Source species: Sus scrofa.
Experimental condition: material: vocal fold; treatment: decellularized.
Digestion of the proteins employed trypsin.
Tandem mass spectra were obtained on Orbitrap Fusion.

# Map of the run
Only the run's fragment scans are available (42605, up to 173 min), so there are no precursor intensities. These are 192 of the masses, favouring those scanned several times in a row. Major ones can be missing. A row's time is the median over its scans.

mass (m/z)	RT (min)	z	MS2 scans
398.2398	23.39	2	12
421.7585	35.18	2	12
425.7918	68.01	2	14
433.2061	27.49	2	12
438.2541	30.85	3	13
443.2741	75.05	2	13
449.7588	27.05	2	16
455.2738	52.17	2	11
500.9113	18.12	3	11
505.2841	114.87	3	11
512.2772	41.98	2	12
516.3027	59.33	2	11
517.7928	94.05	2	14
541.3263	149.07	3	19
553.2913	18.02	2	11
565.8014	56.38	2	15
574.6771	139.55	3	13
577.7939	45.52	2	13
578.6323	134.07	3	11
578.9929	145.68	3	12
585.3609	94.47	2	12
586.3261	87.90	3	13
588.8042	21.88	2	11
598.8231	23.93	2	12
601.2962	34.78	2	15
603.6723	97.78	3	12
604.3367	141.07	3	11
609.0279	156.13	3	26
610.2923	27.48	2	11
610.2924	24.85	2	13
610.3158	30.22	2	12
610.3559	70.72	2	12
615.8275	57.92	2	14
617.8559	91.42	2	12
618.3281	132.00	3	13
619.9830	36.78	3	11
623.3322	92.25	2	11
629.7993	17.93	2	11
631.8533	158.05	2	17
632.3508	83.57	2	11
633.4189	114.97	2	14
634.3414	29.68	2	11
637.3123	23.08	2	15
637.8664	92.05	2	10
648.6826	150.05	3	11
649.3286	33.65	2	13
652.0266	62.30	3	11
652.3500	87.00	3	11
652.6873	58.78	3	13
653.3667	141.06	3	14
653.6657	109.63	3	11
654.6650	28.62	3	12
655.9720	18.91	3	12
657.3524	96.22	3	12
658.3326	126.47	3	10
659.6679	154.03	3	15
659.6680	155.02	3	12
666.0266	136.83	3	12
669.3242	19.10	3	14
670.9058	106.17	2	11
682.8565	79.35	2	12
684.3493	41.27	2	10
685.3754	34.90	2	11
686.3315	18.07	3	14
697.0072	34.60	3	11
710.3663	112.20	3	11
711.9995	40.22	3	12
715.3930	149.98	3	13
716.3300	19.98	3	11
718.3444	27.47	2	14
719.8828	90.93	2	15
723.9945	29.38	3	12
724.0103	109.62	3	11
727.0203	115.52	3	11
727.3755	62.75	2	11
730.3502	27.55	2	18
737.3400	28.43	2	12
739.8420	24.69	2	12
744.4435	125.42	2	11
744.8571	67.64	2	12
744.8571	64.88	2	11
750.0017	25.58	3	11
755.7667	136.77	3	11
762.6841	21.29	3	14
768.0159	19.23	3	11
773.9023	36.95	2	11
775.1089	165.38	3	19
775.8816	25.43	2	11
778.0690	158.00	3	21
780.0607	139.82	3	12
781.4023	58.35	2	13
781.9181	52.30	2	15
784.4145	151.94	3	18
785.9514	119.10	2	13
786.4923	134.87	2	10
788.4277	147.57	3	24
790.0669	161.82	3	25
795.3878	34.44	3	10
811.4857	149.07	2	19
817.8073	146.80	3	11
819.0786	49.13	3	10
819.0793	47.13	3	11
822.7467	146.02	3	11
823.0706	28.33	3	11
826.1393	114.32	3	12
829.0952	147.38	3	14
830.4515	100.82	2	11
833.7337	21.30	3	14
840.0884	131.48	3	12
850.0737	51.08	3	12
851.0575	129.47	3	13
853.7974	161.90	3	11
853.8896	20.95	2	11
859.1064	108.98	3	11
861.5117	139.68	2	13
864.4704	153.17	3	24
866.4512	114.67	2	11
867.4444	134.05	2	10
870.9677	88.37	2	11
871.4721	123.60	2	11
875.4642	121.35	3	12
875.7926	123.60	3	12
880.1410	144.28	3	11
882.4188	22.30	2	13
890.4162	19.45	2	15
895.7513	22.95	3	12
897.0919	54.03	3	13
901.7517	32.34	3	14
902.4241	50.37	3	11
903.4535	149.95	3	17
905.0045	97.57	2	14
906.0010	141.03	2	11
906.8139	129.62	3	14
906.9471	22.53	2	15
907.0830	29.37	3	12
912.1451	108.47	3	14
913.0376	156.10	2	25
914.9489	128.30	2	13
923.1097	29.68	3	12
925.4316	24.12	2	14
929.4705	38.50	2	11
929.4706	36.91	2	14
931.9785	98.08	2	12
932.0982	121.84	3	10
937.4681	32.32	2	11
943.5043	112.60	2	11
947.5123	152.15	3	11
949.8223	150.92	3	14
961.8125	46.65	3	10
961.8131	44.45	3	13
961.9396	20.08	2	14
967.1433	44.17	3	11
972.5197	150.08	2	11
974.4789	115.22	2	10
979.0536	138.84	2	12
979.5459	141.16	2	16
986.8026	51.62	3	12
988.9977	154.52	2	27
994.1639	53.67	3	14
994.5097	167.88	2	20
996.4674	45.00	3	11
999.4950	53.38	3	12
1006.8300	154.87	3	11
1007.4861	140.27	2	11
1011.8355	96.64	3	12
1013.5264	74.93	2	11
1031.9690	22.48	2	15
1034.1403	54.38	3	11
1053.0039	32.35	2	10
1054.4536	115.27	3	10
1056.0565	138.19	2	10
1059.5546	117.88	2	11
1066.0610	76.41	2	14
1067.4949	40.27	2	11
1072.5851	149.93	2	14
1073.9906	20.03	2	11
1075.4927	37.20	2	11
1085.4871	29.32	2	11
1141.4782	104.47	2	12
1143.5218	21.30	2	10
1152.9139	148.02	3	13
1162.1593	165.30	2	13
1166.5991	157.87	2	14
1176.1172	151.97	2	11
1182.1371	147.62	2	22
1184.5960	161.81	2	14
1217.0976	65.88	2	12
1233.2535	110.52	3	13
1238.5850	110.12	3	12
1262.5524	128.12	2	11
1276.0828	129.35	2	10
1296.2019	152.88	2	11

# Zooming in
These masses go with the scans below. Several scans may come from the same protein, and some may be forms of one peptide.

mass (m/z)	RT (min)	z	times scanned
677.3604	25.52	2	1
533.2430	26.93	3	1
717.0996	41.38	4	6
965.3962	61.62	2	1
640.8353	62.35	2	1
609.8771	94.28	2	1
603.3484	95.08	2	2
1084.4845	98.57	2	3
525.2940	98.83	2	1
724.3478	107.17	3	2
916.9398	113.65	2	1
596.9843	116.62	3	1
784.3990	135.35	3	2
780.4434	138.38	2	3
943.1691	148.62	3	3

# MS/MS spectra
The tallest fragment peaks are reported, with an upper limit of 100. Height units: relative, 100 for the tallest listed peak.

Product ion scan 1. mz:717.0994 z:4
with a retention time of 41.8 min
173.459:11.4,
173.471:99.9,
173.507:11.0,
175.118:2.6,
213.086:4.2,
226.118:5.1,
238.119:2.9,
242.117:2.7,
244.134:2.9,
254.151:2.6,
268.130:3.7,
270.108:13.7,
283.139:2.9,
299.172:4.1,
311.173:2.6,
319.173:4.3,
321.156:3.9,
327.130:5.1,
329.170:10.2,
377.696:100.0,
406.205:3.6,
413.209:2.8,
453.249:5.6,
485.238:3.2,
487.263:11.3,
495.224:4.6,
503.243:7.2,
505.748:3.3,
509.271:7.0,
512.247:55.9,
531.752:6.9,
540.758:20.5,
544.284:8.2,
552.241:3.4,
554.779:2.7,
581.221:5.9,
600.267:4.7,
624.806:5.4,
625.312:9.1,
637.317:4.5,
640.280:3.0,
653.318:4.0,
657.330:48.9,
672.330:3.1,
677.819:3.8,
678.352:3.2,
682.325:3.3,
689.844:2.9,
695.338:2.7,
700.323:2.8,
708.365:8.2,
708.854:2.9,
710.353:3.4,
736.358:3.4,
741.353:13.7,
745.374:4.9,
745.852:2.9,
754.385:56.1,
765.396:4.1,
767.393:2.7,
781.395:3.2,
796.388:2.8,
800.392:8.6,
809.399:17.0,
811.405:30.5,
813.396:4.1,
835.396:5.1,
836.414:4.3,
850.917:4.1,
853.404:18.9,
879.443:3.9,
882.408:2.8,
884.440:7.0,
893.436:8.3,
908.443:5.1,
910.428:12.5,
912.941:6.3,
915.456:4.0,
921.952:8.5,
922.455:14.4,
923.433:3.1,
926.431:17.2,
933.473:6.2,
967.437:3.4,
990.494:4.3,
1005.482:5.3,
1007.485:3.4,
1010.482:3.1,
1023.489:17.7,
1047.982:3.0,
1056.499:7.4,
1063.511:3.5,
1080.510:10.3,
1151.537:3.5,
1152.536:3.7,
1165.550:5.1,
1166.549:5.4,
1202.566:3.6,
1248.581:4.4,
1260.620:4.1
Match: no confident match

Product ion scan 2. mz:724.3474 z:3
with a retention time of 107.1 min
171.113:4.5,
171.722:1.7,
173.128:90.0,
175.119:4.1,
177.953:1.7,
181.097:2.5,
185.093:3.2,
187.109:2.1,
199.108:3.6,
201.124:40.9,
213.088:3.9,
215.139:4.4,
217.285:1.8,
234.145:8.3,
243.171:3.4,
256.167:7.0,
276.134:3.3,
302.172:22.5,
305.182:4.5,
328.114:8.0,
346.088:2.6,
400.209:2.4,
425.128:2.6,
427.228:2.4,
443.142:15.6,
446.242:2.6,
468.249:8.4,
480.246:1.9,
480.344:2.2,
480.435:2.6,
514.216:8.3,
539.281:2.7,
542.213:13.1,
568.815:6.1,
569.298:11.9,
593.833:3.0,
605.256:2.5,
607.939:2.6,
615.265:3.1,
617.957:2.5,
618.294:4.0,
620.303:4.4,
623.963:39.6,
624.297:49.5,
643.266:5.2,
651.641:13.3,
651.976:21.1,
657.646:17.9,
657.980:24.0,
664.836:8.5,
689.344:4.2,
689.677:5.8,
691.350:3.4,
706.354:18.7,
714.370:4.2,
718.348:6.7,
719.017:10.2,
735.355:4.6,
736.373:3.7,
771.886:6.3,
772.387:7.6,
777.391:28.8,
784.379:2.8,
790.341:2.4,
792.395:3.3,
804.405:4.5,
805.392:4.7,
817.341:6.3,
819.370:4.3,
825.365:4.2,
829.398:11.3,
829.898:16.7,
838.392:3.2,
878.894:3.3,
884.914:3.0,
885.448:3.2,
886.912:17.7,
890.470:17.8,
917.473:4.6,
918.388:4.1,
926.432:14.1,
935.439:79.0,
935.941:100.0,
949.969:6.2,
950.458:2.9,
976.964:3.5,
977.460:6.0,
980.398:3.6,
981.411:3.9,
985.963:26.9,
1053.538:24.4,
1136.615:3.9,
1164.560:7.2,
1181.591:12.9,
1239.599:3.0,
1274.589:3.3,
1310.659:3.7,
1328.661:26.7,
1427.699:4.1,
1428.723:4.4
Match: SLTPDDDVFQYLAHTYASK - 99%
From: Carboxypeptidase M (CPM, A0A287AW11)
Marked peaks: int. TP-CO (171.113), a2 (173.128), int. TP-H2O (181.097), int. PD-CO (185.093), int. TP (199.108), b2 (201.124), int. PD (213.088), int. LT (215.139), y2 (234.145), int. FQ (276.134), b3 (302.172), y3 (305.182), int. PDD (328.114), int. DDD (346.088), int. PDDD (443.142), y4 (468.249), int. PDDDV (542.213), y5 (569.298), y16 3+ (623.963), y16 3+ M+1 (624.297), y17 3+ (657.646), y17 3+ M+1 (657.980), y11 2+ (664.836), y6 (706.354), y12 2+ (714.370), precursor-H2O 3+ (718.348), y13 2+ (771.886), y13 2+ M+1 (772.387), y7 (777.391), b8-H2O (825.365), y14 2+ (829.398), y14 2+ M+1 (829.898), y15 2+ (886.912), y8 (890.470), y16-H2O 2+ (926.432), y16 2+ (935.439), y16 2+ M+1 (935.941), y17-H2O 2+ (976.964), y17-H2O 2+ M+1 (977.460), y17 2+ (985.963), y9 (1053.538), y10-NH3 (1164.560), y10 (1181.591), y11-H2O (1310.659), y11 (1328.661)

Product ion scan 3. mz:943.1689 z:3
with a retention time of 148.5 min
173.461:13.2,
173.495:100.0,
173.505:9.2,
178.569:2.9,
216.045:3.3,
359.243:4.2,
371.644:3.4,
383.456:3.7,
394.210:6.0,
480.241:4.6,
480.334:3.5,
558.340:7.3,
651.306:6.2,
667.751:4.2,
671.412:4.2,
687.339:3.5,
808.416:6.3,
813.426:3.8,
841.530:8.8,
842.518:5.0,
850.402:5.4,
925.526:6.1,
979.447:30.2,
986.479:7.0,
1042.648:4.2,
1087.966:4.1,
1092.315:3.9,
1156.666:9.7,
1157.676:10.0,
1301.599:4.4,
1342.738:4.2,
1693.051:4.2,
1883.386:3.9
Match: APGPEAGAAGAEPPGAALSVDVTGLLAQLAR - 90%
From: Extended synaptotagmin-2 (ESYT2, A0A8D1GIE0)
Marked peaks: y3 (359.243), int. PPGAA (394.210), y5 (558.340), b8 (651.306), y6 (671.412), y8 (841.530), b11 (850.402), b12 (979.447), y11 (1156.666), y11 M+1 (1157.676), b16 (1301.599)

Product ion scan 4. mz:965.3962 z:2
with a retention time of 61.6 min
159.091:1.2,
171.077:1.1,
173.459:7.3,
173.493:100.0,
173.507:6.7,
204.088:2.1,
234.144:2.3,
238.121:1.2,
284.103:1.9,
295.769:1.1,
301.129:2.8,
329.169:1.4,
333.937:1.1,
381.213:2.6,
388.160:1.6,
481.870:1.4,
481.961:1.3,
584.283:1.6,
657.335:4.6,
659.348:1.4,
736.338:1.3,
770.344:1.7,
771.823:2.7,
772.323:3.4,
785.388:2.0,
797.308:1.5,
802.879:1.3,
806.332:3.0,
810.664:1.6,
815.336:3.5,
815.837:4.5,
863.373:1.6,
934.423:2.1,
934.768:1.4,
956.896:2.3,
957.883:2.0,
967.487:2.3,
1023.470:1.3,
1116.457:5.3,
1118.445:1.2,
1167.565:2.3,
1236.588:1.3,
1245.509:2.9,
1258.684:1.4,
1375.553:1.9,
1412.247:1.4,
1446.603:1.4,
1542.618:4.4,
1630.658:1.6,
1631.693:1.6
Match: WNSPAEEGSSDC[Carboxymethyl]EVFSK - 90%
From: Heat shock 70 kDa protein 4 (HSPA4, A0A8D1Y8A4)
Marked peaks: imm. W (159.091), y2 (234.144), b2-NH3 (284.103), b2 (301.129), y3 (381.213), b3 (388.160), y6 (770.344), y14 2+ (771.823), y14 2+ M+1 (772.323), b7-NH3 (797.308), y15-H2O 2+ (806.332), y15 2+ (815.336), y15 2+ M+1 (815.837), precursor-NH3 2+ (956.896), y10 (1116.457), y11 (1245.509), y14 (1542.618)

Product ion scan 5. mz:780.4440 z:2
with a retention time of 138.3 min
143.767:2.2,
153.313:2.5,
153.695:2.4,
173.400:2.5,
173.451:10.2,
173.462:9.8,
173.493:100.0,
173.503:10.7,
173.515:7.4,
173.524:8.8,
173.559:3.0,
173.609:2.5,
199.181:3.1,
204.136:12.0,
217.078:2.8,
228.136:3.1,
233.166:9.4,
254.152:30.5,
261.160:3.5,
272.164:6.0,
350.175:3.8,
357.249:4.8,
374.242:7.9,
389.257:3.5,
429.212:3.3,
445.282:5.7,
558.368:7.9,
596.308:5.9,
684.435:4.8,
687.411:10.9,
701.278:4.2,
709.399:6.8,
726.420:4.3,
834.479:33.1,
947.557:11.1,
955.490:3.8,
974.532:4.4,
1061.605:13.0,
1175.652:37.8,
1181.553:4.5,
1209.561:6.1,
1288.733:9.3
Match: ASLINNIFELAGIGK - 99%
From: Leucyl-cystinyl aminopeptidase (LNPEP, A0A5G2QMA3)
Marked peaks: y2 (204.136), int. IN (228.136), int. IF-CO (233.166), b3-H2O (254.152), int. IF (261.160), b3 (272.164), y4 (374.242), y5 (445.282), y6 (558.368), b6-NH3 (596.308), y7 (687.411), b7-NH3 (709.399), b7 (726.420), y8 (834.479), y9 (947.557), y10 (1061.605), y11 (1175.652), y12 (1288.733)

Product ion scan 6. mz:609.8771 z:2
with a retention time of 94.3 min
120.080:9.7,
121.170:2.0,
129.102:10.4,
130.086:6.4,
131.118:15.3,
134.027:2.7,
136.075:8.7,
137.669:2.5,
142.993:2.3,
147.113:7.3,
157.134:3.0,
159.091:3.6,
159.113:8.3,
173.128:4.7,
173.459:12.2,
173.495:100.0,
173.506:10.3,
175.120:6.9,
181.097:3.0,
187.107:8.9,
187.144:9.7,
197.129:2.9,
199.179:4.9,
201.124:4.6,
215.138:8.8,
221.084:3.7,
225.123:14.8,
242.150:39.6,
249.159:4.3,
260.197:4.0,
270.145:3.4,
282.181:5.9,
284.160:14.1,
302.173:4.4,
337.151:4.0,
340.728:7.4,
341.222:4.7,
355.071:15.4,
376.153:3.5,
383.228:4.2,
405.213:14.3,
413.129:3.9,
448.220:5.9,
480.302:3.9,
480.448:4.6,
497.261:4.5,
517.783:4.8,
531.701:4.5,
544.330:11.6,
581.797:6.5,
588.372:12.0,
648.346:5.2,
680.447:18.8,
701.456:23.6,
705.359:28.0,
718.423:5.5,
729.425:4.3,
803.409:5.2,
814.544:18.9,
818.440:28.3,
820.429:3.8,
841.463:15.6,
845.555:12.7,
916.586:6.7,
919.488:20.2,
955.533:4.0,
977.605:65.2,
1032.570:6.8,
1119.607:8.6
Match: LQYIITNILK - 99%
From: UEV and lactate/malate dehyrogenase domains (UEVLD, A0A4X1T881)
Marked peaks: y1-H2O (129.102), y1-NH3 (130.086), imm. Y (136.075), y1 (147.113), b2-NH3 (225.123), b2 (242.150), y2 (260.197), b3 (405.213), y8-H2O 2+ (480.302), y9-H2O 2+ (544.330), y5 (588.372), y6 (701.456), y7 (814.544), y8 (977.605)

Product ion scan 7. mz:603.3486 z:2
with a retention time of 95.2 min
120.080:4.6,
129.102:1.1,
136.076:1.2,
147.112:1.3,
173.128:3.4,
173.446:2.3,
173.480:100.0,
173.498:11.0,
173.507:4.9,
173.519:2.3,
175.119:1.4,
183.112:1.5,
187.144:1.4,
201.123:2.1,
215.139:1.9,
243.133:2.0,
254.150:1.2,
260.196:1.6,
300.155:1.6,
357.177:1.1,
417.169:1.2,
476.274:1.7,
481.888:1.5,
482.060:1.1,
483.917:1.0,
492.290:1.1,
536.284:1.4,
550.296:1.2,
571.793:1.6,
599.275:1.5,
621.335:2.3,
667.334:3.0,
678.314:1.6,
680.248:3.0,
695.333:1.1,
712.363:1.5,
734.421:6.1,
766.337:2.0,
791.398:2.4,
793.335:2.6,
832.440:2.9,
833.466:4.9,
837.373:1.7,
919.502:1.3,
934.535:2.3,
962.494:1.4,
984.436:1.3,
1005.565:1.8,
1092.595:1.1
Match: LSATVIEAFVR - 90%
From: valine--tRNA ligase (A0A8D1LAQ7)
Marked peaks: imm. F (120.080), a2 (173.128), y1 (175.119), b2-H2O (183.112), b2 (201.123), b3-H2O (254.150), y4 (492.290), y5 (621.335), y6 (734.421), y8 (934.535), y9 (1005.565), y10 (1092.595)

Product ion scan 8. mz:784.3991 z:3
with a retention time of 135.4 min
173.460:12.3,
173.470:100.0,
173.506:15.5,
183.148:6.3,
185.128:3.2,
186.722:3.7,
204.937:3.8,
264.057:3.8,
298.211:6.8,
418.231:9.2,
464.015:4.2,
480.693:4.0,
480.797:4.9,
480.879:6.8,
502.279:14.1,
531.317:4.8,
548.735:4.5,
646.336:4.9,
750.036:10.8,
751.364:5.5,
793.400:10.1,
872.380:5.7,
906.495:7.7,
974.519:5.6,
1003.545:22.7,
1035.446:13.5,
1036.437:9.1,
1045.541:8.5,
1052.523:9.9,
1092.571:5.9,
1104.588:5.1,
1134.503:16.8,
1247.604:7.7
Match: DIFHTEEYVLTPLFDLPSSK - 99%
From: Protein phosphatase 1 regulatory subunit 3A (PPP1R3A, A0A8D2BJC8)
Marked peaks: y4 (418.231), y9 2+ (502.279), y5 (531.317), y6 (646.336), y7 (793.400), b7 (872.380), y8 (906.495), y9 (1003.545), b8 (1035.446), y10 (1104.588), b9 (1134.503), b10 (1247.604)

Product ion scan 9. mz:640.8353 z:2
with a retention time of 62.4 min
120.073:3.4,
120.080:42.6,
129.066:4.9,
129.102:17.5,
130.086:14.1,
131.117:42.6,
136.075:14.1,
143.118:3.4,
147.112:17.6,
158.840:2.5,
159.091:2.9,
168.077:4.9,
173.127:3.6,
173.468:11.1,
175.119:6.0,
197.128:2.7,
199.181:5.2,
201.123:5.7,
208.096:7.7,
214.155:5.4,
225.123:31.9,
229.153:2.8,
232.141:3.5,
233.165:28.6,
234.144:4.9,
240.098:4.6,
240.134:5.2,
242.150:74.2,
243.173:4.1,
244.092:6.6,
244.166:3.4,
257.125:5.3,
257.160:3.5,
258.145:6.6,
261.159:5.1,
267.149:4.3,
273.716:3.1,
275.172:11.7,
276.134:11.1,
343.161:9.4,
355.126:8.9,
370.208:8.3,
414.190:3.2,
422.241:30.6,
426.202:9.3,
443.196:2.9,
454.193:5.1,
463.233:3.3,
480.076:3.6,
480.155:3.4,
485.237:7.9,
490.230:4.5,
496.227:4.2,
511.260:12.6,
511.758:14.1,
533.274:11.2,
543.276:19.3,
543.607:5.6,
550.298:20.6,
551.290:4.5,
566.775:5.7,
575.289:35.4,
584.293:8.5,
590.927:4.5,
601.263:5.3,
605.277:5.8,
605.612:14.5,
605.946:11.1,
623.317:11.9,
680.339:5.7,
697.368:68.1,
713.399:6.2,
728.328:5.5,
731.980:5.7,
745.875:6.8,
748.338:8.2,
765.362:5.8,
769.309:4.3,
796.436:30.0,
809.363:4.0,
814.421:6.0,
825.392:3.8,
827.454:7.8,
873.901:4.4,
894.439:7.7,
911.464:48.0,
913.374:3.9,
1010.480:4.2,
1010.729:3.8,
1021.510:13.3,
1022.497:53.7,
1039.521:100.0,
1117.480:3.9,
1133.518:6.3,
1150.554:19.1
Match: LQQDVFQFQK - 99%
From: Golgi membrane protein 1 (GOLM1, A0A8D1QI47)
Marked peaks: imm. F (120.080), y1-H2O (129.102), y1-NH3 (130.086), y1 (147.112), a2 (214.155), b2-NH3 (225.123), b2 (242.150), int. QD (244.092), int. QQ (257.125), y2-H2O (257.160), y2-NH3 (258.145), y2 (275.172), int. FQ (276.134), int. QDV (343.161), b3 (370.208), y3 (422.241), b4 (485.237), int. QDVF (490.230), y8-H2O 2+ (511.260), y8-H2O 2+ M+1 (511.758), y4-NH3 (533.274), y4 (550.298), y9-H2O 2+ (575.289), y5-NH3 (680.339), y5 (697.368), y6 (796.436), y7-NH3 (894.439), y7 (911.464), y8-H2O (1021.510), y8-NH3 (1022.497), y8 (1039.521), y9-NH3 (1150.554)

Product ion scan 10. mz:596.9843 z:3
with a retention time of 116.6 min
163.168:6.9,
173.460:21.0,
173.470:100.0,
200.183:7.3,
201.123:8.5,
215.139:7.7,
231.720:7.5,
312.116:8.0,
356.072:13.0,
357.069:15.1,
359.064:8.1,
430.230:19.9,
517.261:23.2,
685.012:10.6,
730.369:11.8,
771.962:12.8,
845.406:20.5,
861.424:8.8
Match: EVLLQTFLDNVSPGEK - 90%
From: Apolipoprotein B (APOB, A0A8D1DBA1)
Marked peaks: a2 (201.123), y4 (430.230), y5 (517.261), y7 (730.369), y8 (845.406)

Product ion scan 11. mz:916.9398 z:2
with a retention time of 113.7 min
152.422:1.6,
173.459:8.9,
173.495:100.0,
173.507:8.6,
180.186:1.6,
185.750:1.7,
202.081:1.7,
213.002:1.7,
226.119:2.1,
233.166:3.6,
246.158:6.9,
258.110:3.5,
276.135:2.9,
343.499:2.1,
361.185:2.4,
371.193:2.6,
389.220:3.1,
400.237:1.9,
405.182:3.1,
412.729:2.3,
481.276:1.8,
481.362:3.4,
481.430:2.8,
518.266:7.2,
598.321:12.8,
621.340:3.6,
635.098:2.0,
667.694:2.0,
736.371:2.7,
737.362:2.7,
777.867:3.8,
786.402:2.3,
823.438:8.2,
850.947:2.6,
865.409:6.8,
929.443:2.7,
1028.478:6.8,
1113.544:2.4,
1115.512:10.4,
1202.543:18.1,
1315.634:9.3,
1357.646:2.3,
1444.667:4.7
Match: IFQELSSYEDFLDAR - 99%
From: Leucyl-cystinyl aminopeptidase (LNPEP, A0A5G2QMA3)
Marked peaks: a2 (233.166), y2 (246.158), y3 (361.185), int. QEL (371.193), b3 (389.220), int. FQE (405.182), b4 (518.266), y5 (621.340), y6 (736.371), y13-H2O 2+ (777.867), y7 (865.409), y8 (1028.478), y9 (1115.512), y10 (1202.543), y11 (1315.634), y12 (1444.667)

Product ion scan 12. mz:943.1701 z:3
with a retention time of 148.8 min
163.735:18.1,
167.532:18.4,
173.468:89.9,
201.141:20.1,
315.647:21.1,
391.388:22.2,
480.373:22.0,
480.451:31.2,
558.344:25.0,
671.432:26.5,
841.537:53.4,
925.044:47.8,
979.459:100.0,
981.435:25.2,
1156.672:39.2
The same precursor as scan 3 and at about the same time. The peaks in common include scan 3's b12, y5 and y8.
Match: APGPEAGAAGAEPPGAALSVDVTGLLAQLAR - 60% / another sequence or form - 40%
From: Extended synaptotagmin-2 (ESYT2, A0A8D1GIE0), if the peptide is right
Marked peaks: y5 (558.344), y6 (671.432), y8 (841.537), y19 2+ (925.044), b12 (979.459)

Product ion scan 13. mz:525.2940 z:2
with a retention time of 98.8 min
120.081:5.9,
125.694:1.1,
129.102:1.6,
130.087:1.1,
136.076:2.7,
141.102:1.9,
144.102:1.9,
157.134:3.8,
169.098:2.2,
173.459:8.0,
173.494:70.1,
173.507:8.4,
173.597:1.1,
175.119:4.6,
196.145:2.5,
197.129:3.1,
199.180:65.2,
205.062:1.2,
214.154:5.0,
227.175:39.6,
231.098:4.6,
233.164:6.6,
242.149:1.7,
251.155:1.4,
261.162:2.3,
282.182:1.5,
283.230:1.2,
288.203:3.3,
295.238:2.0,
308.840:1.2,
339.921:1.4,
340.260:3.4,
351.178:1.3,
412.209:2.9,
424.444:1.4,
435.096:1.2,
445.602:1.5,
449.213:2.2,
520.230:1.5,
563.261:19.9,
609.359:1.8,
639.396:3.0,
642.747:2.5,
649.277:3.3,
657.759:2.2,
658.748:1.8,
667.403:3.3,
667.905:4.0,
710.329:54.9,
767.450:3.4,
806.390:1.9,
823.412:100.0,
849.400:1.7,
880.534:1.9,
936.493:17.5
Match: ILLFNC[Carboxymethyl]LR - 99%
From: Sushi domain-containing protein (CD55, A0A8D1VVP0)
Marked peaks: imm. F (120.081), y1 (175.119), a2 (199.180), b2 (227.175), int. LF-CO (233.164), int. LF (261.162), y2 (288.203), b3 (340.260), y6 2+ (412.209), y3 (449.213), y4 (563.261), y5 (710.329), y6-NH3 (806.390), y6 (823.412), y7 (936.493)

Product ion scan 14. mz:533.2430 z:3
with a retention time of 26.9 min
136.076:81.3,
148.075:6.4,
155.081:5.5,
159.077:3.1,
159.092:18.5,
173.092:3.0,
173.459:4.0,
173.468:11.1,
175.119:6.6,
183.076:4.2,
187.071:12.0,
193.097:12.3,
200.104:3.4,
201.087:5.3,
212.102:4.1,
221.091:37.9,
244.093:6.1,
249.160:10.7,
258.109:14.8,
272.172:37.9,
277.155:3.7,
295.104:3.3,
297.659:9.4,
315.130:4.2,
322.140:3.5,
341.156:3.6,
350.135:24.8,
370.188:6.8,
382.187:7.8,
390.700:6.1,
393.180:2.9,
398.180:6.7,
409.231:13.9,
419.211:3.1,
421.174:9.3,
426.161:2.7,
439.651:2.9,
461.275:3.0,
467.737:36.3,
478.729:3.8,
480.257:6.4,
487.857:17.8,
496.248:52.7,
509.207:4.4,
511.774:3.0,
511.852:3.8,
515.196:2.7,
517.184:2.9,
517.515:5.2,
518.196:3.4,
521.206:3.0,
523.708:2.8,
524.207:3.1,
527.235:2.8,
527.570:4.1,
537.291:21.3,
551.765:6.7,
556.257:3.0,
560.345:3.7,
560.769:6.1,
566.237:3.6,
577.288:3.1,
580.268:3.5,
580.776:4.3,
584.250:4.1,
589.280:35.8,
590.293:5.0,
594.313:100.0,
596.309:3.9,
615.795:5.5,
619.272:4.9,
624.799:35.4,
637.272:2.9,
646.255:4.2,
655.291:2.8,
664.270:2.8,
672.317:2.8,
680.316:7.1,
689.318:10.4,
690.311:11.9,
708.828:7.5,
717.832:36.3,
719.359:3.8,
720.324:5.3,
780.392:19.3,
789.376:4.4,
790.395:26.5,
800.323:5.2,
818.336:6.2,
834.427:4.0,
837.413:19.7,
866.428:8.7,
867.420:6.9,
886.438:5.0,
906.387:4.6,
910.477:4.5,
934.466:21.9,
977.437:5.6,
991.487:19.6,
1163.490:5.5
Match: YGEAGEGPGWGGAHPR - 99%
From: valine--tRNA ligase (A0A8D1LAQ7)
Marked peaks: imm. Y (136.076), int. GP (155.081), int. GE-CO (159.077), imm. W (159.092), int. EA-CO (173.092), y1 (175.119), int. EA-H2O (183.076), int. GE (187.071), a2 (193.097), int. EA (201.087), int. GPG (212.102), b2 (221.091), int. GEG (244.093), int. GEA (258.109), y2 (272.172), y6 2+ (297.659), int. GEAG (315.130), a3 (322.140), b3 (350.135), y7-NH3 2+ (382.187), y7 2+ (390.700), a4 (393.180), y3 (409.231), y8 2+ (419.211), b4 (421.174), y9 2+ (467.737), y10 2+ (496.248), precursor-NH3 3+ (527.570), y5 (537.291), y11-H2O 2+ (551.765), y11 2+ (560.769), y6-NH3 (577.288), y12 2+ (589.280), y6 (594.313), y13-H2O 2+ (615.795), y13 2+ (624.799), b7-H2O (646.255), y14-H2O 2+ (680.316), y14 2+ (689.318), y15-H2O 2+ (708.828), y15 2+ (717.832), y7 (780.392), b9-H2O (800.323), b9 (818.336), y8 (837.413), y9 (934.466), y10 (991.487)

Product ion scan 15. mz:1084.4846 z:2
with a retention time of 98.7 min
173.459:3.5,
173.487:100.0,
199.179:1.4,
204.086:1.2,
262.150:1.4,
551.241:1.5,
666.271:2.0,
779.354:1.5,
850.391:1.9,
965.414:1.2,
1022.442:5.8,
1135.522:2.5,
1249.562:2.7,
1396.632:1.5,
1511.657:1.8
Match: no peptide assigned

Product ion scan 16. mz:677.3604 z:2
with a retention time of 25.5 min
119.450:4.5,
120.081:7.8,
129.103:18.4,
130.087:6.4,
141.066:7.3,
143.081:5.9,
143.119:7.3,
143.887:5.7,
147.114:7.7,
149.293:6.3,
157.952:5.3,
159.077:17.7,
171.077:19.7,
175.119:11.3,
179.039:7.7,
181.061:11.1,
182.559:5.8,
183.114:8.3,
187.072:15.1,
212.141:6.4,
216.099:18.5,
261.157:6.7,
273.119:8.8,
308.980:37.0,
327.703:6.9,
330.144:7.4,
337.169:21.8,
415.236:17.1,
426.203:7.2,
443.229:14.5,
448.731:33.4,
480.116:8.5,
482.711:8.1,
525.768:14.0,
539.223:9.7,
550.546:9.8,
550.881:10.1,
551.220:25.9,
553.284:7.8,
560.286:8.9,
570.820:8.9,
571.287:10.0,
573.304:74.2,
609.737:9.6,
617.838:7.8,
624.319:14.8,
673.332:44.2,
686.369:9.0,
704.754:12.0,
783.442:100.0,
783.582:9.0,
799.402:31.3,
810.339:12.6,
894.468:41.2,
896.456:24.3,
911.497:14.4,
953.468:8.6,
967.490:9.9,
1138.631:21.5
Match: SQGGIQPIPSQGGK - 99%
From: Family with sequence similarity 120 member A (FAM120A, A0A4X1UMS2)
Marked peaks: y1-H2O (129.103), y1-NH3 (130.087), y1 (147.114), b2 (216.099), y3 (261.157), b3 (273.119), b4 (330.144), a5 (415.236), b5-NH3 (426.203), b5 (443.229), b6 (571.287), y6 (573.304), y8 (783.442), y9-NH3 (894.468), y9 (911.497), y12 (1138.631)

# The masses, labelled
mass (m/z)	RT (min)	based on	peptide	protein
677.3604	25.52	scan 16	SQGGIQPIPSQGGK	FAM120A
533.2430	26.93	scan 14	YGEAGEGPGWGGAHPR	valine--tRNA ligase (A0A8D1LAQ7)
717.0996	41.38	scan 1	unassigned	-
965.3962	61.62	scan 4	WNSPAEEGSSDC[Carboxymethyl]EVFSK	HSPA4
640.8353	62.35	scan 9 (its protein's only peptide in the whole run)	LQQDVFQFQK	GOLM1 (rests on one peptide)
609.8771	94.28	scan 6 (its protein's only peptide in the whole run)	LQYIITNILK	UEVLD (rests on one peptide)
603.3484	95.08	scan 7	LSATVIEAFVR	valine--tRNA ligase (A0A8D1LAQ7)
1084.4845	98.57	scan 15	unassigned	-
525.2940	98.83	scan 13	ILLFNC[Carboxymethyl]LR	CD55
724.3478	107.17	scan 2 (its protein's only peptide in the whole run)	SLTPDDDVFQYLAHTYASK	CPM (rests on one peptide)
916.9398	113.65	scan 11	IFQELSSYEDFLDAR	LNPEP
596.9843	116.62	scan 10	EVLLQTFLDNVSPGEK	APOB
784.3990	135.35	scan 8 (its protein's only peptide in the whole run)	DIFHTEEYVLTPLFDLPSSK	PPP1R3A (rests on one peptide)
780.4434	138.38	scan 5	ASLINNIFELAGIGK	LNPEP
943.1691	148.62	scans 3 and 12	APGPEAGAAGAEPPGAALSVDVTGLLAQLAR	ESYT2

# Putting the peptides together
- Scans 5 and 11: 2 peptides of Leucyl-cystinyl aminopeptidase (LNPEP, A0A5G2QMA3). These scans cover residues 595-609 and 824-838 of its 1120 residues.
- Scans 7 and 14: 2 peptides of valine--tRNA ligase (A0A8D1LAQ7). These scans cover residues 24-39 and 452-462 of its 1340 residues.